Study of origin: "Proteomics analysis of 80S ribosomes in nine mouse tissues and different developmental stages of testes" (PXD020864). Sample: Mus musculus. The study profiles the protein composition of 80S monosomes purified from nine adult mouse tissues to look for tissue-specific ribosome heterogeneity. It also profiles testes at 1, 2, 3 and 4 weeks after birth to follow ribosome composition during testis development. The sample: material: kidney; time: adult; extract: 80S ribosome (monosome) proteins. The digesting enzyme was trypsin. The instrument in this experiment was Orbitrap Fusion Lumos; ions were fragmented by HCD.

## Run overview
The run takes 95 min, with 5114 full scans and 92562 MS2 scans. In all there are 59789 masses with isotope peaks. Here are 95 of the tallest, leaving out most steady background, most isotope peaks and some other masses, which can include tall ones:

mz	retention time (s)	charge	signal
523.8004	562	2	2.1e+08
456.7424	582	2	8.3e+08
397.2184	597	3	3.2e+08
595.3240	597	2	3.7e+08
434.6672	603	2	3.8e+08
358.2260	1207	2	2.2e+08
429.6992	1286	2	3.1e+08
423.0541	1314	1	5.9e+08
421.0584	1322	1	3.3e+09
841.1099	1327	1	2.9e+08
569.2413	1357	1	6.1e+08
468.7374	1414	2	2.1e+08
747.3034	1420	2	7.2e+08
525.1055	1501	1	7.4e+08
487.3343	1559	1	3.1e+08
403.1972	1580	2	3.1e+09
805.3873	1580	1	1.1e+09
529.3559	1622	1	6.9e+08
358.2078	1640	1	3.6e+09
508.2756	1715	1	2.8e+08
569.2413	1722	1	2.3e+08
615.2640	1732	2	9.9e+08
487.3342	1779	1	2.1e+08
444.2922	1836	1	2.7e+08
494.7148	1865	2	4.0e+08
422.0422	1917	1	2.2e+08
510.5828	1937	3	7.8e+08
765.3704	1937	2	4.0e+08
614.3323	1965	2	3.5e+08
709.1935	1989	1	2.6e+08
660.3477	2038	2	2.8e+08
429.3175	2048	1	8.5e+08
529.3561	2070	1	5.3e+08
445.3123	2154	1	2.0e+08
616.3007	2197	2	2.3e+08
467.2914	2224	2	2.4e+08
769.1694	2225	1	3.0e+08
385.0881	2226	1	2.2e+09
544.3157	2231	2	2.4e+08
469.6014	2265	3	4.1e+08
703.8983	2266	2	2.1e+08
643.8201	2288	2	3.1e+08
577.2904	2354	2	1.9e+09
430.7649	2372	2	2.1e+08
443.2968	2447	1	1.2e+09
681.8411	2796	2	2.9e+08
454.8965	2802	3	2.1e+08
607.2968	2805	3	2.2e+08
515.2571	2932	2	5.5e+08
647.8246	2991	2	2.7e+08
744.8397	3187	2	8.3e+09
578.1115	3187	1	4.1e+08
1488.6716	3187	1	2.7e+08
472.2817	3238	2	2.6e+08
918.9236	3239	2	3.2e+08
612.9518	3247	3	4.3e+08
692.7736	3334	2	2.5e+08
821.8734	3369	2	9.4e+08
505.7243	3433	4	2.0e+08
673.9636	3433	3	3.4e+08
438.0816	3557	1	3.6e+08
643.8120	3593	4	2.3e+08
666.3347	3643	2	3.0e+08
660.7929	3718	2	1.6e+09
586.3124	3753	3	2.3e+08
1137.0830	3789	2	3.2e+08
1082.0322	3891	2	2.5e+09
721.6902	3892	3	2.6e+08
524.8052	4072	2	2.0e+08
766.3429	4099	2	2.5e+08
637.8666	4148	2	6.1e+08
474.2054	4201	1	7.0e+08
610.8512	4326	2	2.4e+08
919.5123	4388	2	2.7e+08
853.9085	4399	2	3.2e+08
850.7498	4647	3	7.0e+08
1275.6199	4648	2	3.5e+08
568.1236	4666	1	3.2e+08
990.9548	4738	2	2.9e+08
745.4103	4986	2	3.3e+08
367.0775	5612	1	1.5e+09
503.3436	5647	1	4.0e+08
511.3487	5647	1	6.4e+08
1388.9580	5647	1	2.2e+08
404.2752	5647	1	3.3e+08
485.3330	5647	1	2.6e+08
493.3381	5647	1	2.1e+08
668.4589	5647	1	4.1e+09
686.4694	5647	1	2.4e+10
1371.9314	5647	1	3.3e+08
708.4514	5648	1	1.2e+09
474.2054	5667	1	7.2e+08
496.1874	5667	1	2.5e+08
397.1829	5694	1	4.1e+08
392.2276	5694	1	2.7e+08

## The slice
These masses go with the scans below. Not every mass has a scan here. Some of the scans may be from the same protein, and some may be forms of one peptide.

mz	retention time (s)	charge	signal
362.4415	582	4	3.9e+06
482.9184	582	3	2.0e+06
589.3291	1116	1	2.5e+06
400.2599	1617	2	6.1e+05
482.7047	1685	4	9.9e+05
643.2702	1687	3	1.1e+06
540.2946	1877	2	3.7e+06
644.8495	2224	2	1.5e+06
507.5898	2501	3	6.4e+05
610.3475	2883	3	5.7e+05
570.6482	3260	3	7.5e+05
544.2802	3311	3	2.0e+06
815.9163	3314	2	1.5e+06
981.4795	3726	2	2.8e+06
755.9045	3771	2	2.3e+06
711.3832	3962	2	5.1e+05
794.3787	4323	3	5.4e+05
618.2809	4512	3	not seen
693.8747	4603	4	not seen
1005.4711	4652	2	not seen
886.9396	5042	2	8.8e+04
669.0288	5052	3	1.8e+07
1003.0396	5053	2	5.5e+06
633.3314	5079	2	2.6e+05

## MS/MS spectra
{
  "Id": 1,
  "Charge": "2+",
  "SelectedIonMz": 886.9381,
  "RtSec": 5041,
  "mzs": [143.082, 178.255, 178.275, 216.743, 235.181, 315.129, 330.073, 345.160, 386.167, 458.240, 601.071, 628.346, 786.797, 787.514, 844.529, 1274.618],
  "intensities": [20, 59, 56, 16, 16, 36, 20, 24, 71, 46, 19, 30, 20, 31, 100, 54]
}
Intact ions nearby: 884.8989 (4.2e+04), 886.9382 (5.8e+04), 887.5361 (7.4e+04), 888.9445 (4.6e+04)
Best hit: (carb)-VGDAIPSVEVFEGEPGK (very low, 35%)
Source protein: Peroxiredoxin-5, mitochondrial (Prdx5, P99029), if the peptide is right
Peak identities:
y12+	1274.62
b1+	143.08
b3+	315.13
b4+	386.17

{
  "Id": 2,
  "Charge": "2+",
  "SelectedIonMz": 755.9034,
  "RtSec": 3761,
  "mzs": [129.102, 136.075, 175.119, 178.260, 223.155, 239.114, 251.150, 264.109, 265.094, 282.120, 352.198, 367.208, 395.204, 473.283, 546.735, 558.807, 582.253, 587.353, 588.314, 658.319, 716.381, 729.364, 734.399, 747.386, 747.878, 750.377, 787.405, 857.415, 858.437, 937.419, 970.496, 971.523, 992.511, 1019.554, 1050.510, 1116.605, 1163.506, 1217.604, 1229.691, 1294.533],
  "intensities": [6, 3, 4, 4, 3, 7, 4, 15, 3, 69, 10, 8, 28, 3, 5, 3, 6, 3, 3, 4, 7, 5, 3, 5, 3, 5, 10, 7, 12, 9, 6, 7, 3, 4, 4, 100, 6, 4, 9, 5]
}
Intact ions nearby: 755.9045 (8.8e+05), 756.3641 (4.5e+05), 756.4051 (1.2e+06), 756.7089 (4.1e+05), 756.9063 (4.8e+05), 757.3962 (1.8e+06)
Best hit: (carb)-THLPGFVEQAGALK (low, 40%)
Source protein: Peroxiredoxin-5, mitochondrial (Prdx5, P99029), if the peptide is right
Peak identities:
y6+	587.35
y10+	1019.55
y11+	1116.61
y11++	558.81
y12+	1229.69
b2+	282.12
b3+	395.20
y1-H2O+	129.10
b2-H2O+	264.11
a3+	367.21
precursor-NH3++	747.39
internal-HL-CO	223.16
internal-HL	251.15
internal-PGFVEQ	658.32

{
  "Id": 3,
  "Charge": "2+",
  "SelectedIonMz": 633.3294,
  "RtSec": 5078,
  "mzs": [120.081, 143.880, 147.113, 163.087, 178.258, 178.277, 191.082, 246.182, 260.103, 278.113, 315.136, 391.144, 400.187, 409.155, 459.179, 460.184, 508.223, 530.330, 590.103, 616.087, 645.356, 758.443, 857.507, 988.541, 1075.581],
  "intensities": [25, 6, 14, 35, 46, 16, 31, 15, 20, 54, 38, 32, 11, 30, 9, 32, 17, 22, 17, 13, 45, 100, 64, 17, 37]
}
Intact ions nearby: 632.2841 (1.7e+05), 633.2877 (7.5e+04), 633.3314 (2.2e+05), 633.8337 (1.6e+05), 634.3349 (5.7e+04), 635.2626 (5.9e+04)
Best hit: (carb)-FSMVIDNGIVK (high, 85%)
Source protein: Peroxiredoxin-5, mitochondrial (Prdx5, P99029)
Peak identities:
y1+	147.11
y2+	246.18
y5+	530.33
y6+	645.36
y7+	758.44
y8+	857.51
y9+	988.54
y10+	1075.58
b1+	191.08
b2+	278.11
b3+	409.16
b4+	508.22
b2-H2O+	260.10
b3-H2O+	391.14
a1+	163.09
imm. F	120.08

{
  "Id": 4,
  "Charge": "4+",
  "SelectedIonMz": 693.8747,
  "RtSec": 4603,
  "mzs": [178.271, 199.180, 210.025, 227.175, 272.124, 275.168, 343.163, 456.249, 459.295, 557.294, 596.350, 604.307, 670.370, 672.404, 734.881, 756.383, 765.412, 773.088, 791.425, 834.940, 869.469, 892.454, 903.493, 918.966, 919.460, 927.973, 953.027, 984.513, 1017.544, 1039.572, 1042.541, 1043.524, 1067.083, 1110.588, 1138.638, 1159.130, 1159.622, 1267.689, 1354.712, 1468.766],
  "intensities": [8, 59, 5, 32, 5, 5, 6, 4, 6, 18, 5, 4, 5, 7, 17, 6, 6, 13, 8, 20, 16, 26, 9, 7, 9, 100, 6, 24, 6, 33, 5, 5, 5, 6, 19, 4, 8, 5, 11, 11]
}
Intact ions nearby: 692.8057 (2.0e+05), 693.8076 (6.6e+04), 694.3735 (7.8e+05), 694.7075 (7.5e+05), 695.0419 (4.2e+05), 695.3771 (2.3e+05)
Best hit: VGDAIPSVEVFEGEPGKKVNLAELFK (high, 90%)
Source protein: Peroxiredoxin-5, mitochondrial (Prdx5, P99029)
Peak identities:
y12++	672.40
y16++	903.49
y17++	953.03
y18++	1017.54
y19++	1067.08
y20++	1110.59
y21++	1159.13
y21+++	773.09
b3+	272.12
b4+	343.16
b5+	456.25

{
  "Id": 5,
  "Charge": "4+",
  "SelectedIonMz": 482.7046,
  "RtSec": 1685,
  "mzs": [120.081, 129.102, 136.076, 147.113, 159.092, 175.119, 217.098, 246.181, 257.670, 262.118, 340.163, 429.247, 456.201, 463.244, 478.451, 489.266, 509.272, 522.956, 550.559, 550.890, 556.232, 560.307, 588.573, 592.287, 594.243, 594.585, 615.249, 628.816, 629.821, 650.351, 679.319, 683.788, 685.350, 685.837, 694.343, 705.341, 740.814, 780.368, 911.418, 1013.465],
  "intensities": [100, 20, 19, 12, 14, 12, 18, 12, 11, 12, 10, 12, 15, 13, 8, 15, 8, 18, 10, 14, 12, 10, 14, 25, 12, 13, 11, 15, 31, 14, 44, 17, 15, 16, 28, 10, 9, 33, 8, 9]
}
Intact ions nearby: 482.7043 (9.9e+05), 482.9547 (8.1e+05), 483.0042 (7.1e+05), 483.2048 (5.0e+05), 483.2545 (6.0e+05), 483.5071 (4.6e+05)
Best hit: FNWNHC(cam)GTMTSEC(cam)KR (very high, 99%)
Source protein: Folate receptor alpha (Folr1, P35846)
Peak identities:
y1+	175.12
y3+	463.24
y4+	592.29
y5+	679.32
y5++	340.16
y6+	780.37
y7+	911.42
y7++	456.20
y10++	615.25
y11++	683.79
y12++	740.81
y13+++	556.23
y14+++	594.24
b2+	262.12
precursor-NH3++++	478.45
imm. F	120.08
imm. W	159.09

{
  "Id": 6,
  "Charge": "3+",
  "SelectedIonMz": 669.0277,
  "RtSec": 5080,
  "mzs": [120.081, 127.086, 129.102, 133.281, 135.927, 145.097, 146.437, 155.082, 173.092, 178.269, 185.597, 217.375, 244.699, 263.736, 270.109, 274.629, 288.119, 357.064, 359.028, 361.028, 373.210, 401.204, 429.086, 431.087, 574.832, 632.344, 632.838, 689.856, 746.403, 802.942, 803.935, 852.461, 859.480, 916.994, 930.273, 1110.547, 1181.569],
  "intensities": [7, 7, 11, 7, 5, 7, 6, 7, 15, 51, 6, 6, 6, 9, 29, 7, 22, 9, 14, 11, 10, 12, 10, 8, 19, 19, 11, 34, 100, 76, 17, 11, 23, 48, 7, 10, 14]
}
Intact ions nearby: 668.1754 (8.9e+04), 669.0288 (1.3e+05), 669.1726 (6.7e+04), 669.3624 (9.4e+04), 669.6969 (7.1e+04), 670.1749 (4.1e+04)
Best hit: ATDLLLDDSLVSLFGNRR (high, 90%)
Source protein: Peroxiredoxin-5, mitochondrial (Prdx5, P99029)
Peak identities:
y10++	574.83
y11++	632.34
y12++	689.86
y13++	746.40
y14++	802.94
y15++	859.48
y16++	916.99
b2+	173.09
b3+	288.12
b4+	401.20
y6-NH3++	373.21
b2-H2O+	155.08
b3-H2O+	270.11
a2+	145.10
imm. F	120.08

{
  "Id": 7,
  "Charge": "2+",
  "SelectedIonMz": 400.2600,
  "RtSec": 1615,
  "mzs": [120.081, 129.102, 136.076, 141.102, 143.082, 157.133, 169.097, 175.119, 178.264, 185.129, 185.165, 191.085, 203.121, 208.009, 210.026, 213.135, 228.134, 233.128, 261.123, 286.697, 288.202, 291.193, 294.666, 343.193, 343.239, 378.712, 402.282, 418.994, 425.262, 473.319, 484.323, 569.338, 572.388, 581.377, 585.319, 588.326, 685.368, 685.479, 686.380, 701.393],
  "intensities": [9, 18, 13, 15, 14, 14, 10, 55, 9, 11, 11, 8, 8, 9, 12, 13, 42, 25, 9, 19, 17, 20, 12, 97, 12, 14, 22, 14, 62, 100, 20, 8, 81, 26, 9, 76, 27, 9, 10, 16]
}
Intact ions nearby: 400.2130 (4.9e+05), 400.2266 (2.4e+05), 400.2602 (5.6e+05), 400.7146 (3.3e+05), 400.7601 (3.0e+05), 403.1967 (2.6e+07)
Best hit: (carb)-ALVAVKR (high, 85%)
Source protein: Electron transfer flavoprotein subunit beta (Etfb, Q9DCW4)
Peak identities:
y1+	175.12
y3+	402.28
y4+	473.32
y5+	572.39
y5++	286.70
y6++	343.24
b2+	228.13

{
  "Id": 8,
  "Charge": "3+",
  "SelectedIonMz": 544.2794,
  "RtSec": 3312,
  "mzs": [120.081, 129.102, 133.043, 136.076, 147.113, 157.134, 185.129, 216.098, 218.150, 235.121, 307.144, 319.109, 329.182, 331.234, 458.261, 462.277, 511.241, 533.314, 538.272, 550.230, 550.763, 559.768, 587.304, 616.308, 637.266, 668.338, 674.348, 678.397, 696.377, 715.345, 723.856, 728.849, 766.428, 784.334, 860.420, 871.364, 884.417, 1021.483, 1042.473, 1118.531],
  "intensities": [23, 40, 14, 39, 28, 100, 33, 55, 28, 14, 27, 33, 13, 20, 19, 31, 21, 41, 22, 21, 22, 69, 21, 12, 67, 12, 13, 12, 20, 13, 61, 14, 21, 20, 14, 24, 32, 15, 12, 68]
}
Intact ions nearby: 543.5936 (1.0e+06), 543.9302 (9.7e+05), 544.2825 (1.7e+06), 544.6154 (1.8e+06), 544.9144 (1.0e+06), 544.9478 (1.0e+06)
Best hit: ALTNLPHTDFTLC(cam)K (very high, 99%)
Source protein: Eukaryotic translation initiation factor 3 subunit K (Eif3k, Q9DBZ5)
Peak identities:
y1+	147.11
y2+	307.14
y5+	668.34
y7+	884.42
y8+	1021.48
y8++	511.24
y9+	1118.53
y9++	559.77
y10++	616.31
y12++	723.86
b2+	185.13
y1-H2O+	129.10
y9-H2O++	550.76
y12-NH3++	715.35
a2+	157.13
precursor-H2O+++	538.27
internal-TN	216.10
internal-LTN	329.18
imm. F	120.08
imm. C(cam)	133.04

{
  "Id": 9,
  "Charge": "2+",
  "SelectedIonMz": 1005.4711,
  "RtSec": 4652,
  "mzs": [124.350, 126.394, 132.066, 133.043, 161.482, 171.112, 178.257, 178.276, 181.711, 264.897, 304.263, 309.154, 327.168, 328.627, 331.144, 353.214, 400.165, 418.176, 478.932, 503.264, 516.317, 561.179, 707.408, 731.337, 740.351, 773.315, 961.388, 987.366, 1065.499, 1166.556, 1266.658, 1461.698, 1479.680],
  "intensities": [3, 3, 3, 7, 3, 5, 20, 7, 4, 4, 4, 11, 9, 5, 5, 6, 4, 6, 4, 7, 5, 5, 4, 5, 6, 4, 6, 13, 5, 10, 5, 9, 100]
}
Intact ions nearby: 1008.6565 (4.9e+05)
Best hit: GLC(cam)SLPSETTMMADIVER (high, 90%)
Source protein: Dimethylaniline monooxygenase [N-oxide-forming] 2 (Fmo2, Q8K2I3)
Peak identities:
y4+	516.32
y9+	1065.50
y10+	1166.56
y13+	1479.68
y13++	740.35
b2+	171.11
b3+	331.14
b4+	418.18
y13-H2O+	1461.70
y13-H2O++	731.34
b4-H2O+	400.17
imm. C(cam)	133.04

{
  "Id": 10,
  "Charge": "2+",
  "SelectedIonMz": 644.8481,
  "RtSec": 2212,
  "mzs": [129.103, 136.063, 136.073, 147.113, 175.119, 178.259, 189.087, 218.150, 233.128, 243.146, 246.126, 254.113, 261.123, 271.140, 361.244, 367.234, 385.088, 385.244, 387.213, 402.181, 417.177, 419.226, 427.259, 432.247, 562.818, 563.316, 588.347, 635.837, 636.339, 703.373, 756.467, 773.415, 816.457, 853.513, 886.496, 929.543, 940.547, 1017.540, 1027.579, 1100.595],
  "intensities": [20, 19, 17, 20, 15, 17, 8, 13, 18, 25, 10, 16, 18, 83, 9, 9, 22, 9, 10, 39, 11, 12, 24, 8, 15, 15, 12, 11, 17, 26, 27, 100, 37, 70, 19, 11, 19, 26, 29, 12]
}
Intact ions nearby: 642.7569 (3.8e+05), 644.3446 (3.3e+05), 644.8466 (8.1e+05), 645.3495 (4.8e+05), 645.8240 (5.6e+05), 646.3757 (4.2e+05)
Best hit: STGNLLDDAVKR (very high, 99%)
Source protein: Growth arrest-specific protein 2 (Gas2, P11862)
Peak identities:
y1+	175.12
y5+	588.35
y6+	703.37
y7+	816.46
y8+	929.54
y10+	1100.60
b2+	189.09
precursor-H2O++	635.84
precursor-NH3++	636.34

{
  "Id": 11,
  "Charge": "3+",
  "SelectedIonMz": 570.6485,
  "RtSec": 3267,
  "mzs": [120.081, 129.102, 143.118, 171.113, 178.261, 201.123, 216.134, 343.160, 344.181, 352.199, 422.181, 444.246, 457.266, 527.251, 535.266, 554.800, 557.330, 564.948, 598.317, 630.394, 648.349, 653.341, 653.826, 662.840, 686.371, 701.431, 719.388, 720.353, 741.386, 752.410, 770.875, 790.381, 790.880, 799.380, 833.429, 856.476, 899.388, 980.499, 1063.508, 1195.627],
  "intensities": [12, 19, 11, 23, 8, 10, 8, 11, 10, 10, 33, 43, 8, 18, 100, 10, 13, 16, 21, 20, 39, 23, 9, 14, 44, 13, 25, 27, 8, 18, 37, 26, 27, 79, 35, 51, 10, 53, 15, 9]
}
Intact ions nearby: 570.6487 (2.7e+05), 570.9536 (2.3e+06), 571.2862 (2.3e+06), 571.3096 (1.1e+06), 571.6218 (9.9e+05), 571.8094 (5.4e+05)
Best hit: THLPGFVEQAGALK(carb)AK (very low, 35%)
Source protein: Peroxiredoxin-5, mitochondrial (Prdx5, P99029), if the peptide is right
Peak identities:
y6+	630.39
y7+	701.43
b3+	352.20
b6+	653.34
b7+	752.41
y1-H2O+	129.10
y2-NH3+	201.12
imm. F	120.08

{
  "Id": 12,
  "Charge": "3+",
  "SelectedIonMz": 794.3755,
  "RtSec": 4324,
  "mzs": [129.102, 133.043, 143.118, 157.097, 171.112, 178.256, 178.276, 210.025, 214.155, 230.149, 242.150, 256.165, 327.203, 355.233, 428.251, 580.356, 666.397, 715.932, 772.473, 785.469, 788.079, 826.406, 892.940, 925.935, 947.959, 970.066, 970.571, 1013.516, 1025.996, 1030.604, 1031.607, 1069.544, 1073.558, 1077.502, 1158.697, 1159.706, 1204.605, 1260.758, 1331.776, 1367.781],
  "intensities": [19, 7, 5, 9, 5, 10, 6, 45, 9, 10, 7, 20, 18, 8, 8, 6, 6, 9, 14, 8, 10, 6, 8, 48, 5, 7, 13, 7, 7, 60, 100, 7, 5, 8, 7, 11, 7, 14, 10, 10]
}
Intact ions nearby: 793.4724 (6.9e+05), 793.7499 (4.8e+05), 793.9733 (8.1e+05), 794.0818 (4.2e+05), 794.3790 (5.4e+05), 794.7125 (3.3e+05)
Best hit: GLC(cam)SLPSETTMMADIVERNEK (high, 90%)
Source protein: Dimethylaniline monooxygenase [N-oxide-forming] 2 (Fmo2, Q8K2I3)
Peak identities:
y9+	1073.56
y10+	1204.61
y16++	925.94
y18++	1026.00
b2+	171.11
y1-H2O+	129.10
a2+	143.12
imm. C(cam)	133.04

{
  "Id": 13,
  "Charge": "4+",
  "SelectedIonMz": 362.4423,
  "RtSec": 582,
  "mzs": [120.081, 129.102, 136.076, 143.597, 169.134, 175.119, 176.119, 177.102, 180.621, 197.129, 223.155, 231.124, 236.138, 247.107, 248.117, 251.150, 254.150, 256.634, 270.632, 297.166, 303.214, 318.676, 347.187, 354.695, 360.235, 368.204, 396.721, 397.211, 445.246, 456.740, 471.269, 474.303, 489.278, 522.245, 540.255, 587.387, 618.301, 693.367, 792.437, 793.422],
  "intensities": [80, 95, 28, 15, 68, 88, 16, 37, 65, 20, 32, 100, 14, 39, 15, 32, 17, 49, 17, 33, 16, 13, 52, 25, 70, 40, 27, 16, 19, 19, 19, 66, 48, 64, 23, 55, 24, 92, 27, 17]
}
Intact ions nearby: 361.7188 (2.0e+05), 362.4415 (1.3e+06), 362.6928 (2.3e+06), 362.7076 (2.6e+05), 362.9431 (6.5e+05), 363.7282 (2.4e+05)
Best hit: EYKHPVGFEGKR (very high, 99%)
Source protein: Dimethylaniline monooxygenase [N-oxide-forming] 2 (Fmo2, Q8K2I3)
Peak identities:
y1+	175.12
y2+	303.21
y3+	360.24
y3++	180.62
y4+	489.28
y5++	318.68
y6+	693.37
y6++	347.19
y7+	792.44
y7++	396.72
y8++	445.25
y8+++	297.17
y2-NH3++	143.60
y4-H2O+	471.27
y4-H2O++	236.14
b4-H2O+	540.26
b4-H2O++	270.63
internal-PV-CO	169.13
internal-PV	197.13
internal-PVG	254.15
imm. F	120.08
imm. Y	136.08

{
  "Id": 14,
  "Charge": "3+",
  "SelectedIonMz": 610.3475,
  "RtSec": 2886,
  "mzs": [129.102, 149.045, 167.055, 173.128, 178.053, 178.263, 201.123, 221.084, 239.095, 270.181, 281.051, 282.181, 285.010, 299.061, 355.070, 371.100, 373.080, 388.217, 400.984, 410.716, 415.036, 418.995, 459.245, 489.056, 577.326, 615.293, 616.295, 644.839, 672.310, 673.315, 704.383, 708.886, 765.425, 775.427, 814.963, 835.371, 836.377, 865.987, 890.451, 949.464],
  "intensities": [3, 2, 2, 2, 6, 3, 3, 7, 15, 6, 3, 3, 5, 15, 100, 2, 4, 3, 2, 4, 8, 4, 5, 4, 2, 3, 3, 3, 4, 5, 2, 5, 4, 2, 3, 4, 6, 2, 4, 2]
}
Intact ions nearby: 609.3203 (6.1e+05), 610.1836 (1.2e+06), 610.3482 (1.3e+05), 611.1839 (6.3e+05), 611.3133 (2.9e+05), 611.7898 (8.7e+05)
Best hit: VTVLKGDILDAQC(cam)LKR (high, 90%)
Source protein: NADPH-dependent 3-keto-steroid reductase Hsd3b4 (Hsd3b4, Q61767)
Peak identities:
y5+	704.38
y6+	775.43
y6++	388.22
y7+	890.45
y11++	644.84
y12++	708.89
y13++	765.43
y14++	814.96
y15+++	577.33
b2+	201.12
b3-H2O+	282.18
a2+	173.13

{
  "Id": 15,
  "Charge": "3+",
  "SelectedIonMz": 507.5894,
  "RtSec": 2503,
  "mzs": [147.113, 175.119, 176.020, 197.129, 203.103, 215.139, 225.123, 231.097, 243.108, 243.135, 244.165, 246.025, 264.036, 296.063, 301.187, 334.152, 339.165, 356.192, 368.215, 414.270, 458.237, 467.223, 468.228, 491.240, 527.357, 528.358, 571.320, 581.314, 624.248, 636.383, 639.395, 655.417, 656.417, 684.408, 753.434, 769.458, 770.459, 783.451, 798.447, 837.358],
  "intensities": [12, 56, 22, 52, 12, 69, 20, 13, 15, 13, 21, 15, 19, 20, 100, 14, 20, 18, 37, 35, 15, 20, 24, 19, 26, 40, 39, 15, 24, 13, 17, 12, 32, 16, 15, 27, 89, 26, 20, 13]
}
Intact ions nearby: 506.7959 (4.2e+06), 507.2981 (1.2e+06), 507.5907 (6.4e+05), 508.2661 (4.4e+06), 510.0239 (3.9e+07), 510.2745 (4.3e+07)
Best hit: ARTELLNVC(cam)MDAK (high, 90%)
Source protein: Folate receptor alpha (Folr1, P35846)
Peak identities:
y1+	147.11
y5+	624.25
y7+	837.36
b4+	458.24
b5+	571.32
b6+	684.41
b7+	798.45
Apparently also in the isolation window: ELNQLLGPK, 2+, precursor 506.29. Ions: b2+ 243.14, y2+ 244.17, y3+ 301.19, y4+ 414.27, y5+ 527.36, y6+ 655.42, y7+ 769.46

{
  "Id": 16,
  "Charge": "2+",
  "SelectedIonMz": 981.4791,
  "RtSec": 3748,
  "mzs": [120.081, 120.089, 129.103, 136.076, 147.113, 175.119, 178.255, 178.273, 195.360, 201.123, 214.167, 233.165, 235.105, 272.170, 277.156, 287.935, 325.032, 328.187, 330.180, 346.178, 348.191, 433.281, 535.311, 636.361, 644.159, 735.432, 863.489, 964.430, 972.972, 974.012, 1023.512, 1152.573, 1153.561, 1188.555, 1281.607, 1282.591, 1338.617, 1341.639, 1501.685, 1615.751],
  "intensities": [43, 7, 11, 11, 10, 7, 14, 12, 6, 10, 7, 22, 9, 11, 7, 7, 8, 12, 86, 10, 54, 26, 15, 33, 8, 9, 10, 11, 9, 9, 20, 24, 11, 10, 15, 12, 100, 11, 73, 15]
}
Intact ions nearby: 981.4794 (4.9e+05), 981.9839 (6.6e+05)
Best hit: LSFIYGEEC(cam)QVTSTTVK (very high, 99%)
Source protein: NADPH-dependent 3-keto-steroid reductase Hsd3b4 (Hsd3b4, Q61767)
Peak identities:
y1+	147.11
y5+	535.31
y6+	636.36
y7+	735.43
y8+	863.49
y9+	1023.51
y10+	1152.57
y11+	1281.61
y12+	1338.62
y13+	1501.69
b2+	201.12
b3+	348.19
b14+	1615.75
y1-H2O+	129.10
b3-H2O+	330.18
precursor-NH3++	972.97
internal-IY	277.16
imm. F	120.08
imm. Y	136.08

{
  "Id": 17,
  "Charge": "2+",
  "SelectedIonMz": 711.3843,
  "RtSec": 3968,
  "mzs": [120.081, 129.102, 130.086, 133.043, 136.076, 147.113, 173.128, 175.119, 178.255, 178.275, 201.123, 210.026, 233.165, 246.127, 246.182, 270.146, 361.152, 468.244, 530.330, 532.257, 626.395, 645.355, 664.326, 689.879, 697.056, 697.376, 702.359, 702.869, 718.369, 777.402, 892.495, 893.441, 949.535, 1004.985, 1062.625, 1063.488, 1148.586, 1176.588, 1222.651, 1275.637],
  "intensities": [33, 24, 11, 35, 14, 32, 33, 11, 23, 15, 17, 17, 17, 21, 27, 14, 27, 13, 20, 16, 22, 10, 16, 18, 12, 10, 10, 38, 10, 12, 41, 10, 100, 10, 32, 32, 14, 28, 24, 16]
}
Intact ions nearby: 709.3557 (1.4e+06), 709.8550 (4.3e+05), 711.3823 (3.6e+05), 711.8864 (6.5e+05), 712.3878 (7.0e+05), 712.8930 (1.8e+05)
Compared with scan 3, the neutral mass is about 156.11 Da heavier. Recurring here: scan 3's y1+, y2+, y5+ and y6+. Moved by the same mass: scan 3's b4+ to 664.33 (b5+ here).
Best hit: (carb)-RFSMVIDNGIVK (moderate, 75%)
Source protein: Peroxiredoxin-5, mitochondrial (Prdx5, P99029), if the peptide is right
Peak identities:
y1+	147.11
y2+	246.18
y5+	530.33
y6+	645.36
y11+	1222.65
b5+	664.33
b6+	777.40
b9+	1063.49
b9++	532.26
b10+	1176.59
b11+	1275.64
y1-H2O+	129.10
y1-NH3+	130.09
a10+	1148.59
precursor-NH3++	702.87
imm. F	120.08

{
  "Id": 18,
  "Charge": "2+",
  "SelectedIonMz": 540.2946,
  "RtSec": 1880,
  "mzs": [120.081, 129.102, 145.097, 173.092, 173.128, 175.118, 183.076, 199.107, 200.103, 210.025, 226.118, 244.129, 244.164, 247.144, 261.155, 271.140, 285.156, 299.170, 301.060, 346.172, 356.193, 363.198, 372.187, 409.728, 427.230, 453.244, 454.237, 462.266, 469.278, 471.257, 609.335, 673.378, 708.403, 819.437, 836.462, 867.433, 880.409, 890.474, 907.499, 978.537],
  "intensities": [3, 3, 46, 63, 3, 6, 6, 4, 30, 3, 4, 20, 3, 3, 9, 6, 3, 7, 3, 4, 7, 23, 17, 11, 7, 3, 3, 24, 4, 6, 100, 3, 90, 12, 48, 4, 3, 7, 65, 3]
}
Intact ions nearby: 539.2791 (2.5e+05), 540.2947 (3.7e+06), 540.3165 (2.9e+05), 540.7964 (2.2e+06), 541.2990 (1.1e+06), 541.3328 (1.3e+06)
Best hit: TAAQVFVSTR (very high, 99%)
Source protein: Dimethylaniline monooxygenase [N-oxide-forming] 2 (Fmo2, Q8K2I3)
Peak identities:
y1+	175.12
y3+	363.20
y4+	462.27
y5+	609.34
y6+	708.40
y7+	836.46
y8+	907.50
y9+	978.54
b2+	173.09
b3+	244.13
b4+	372.19
b5+	471.26
y3-NH3+	346.17
y7-NH3+	819.44
y7-H2O++	409.73
y8-NH3+	890.47
b3-H2O+	226.12
b5-H2O+	453.24
a2+	145.10
internal-AQ	200.10
internal-VF	247.14
internal-AAQ	271.14
internal-AQV	299.17
imm. F	120.08

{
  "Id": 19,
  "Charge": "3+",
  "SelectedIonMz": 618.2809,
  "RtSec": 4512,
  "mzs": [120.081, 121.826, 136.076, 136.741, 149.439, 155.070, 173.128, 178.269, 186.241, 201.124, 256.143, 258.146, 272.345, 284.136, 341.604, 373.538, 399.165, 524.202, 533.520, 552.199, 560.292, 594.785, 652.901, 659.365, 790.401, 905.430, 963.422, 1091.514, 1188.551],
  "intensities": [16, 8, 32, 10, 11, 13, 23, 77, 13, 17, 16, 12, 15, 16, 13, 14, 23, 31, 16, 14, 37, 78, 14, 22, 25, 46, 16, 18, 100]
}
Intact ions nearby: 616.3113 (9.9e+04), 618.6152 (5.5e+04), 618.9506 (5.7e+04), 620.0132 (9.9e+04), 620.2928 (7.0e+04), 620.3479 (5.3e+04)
Best hit: ISEDGYPWDMVFHTR (very high, 99%)
Source protein: Dimethylaniline monooxygenase [N-oxide-forming] 2 (Fmo2, Q8K2I3)
Peak identities:
y4+	560.29
y5+	659.37
y6+	790.40
y7+	905.43
y8+	1091.51
y9+	1188.55
y9++	594.79
b2+	201.12
a2+	173.13
internal-PWD	399.17
imm. F	120.08
imm. Y	136.08

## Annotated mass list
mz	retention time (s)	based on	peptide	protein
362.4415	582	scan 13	EYKHPVGFEGKR	Fmo2
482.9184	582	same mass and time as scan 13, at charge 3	EYKHPVGFEGKR	Fmo2
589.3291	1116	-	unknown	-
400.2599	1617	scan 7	(carb)-ALVAVKR	Etfb
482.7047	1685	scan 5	FNWNHC(cam)GTMTSEC(cam)KR	Folr1
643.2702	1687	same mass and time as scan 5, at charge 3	FNWNHC(cam)GTMTSEC(cam)KR	Folr1
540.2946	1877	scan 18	TAAQVFVSTR	Fmo2
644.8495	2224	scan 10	STGNLLDDAVKR	Gas2
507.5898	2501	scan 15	ARTELLNVC(cam)MDAK	Folr1
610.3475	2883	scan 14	VTVLKGDILDAQC(cam)LKR	Hsd3b4
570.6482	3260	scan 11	THLPGFVEQAGALK(carb)AK (only a guess)	Prdx5, if the peptide is right
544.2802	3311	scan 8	ALTNLPHTDFTLC(cam)K	Eif3k
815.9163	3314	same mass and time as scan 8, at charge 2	ALTNLPHTDFTLC(cam)K	Eif3k
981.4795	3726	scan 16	LSFIYGEEC(cam)QVTSTTVK	Hsd3b4
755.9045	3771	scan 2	(carb)-THLPGFVEQAGALK (only a guess)	Prdx5, if the peptide is right
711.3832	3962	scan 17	(carb)-RFSMVIDNGIVK (uncertain)	Prdx5, if the peptide is right
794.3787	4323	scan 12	GLC(cam)SLPSETTMMADIVERNEK	Fmo2
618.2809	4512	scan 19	ISEDGYPWDMVFHTR	Fmo2
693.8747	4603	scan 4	VGDAIPSVEVFEGEPGKKVNLAELFK	Prdx5
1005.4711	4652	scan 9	GLC(cam)SLPSETTMMADIVER	Fmo2
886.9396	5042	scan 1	(carb)-VGDAIPSVEVFEGEPGK (only a guess)	Prdx5, if the peptide is right
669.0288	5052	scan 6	ATDLLLDDSLVSLFGNRR	Prdx5
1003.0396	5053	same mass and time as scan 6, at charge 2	ATDLLLDDSLVSLFGNRR	Prdx5
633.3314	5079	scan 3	(carb)-FSMVIDNGIVK	Prdx5

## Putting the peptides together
- Scans 3, 4 and 6: 3 peptides of Peroxiredoxin-5, mitochondrial (Prdx5, P99029). These scans cover residues 54-79, 156-173 and 177-187 of its 210 residues. Scans 1, 2, 11 and 17 may belong here too.
- Scans 5 and 15: 2 peptides of Folate receptor alpha (Folr1, P35846). These scans cover residues 27-39 and 82-96 of its 255 residues.
- Scans 9, 12, 13, 18 and 19: 5 peptides of Dimethylaniline monooxygenase [N-oxide-forming] 2 (Fmo2, Q8K2I3). These scans cover residues 175-186, 206-215, 224-238 and 395-415 of its 535 residues.
- Scans 14 and 16: 2 peptides of NADPH-dependent 3-keto-steroid reductase Hsd3b4 (Hsd3b4, Q61767). These scans cover residues 56-71 and 187-203 of its 373 residues.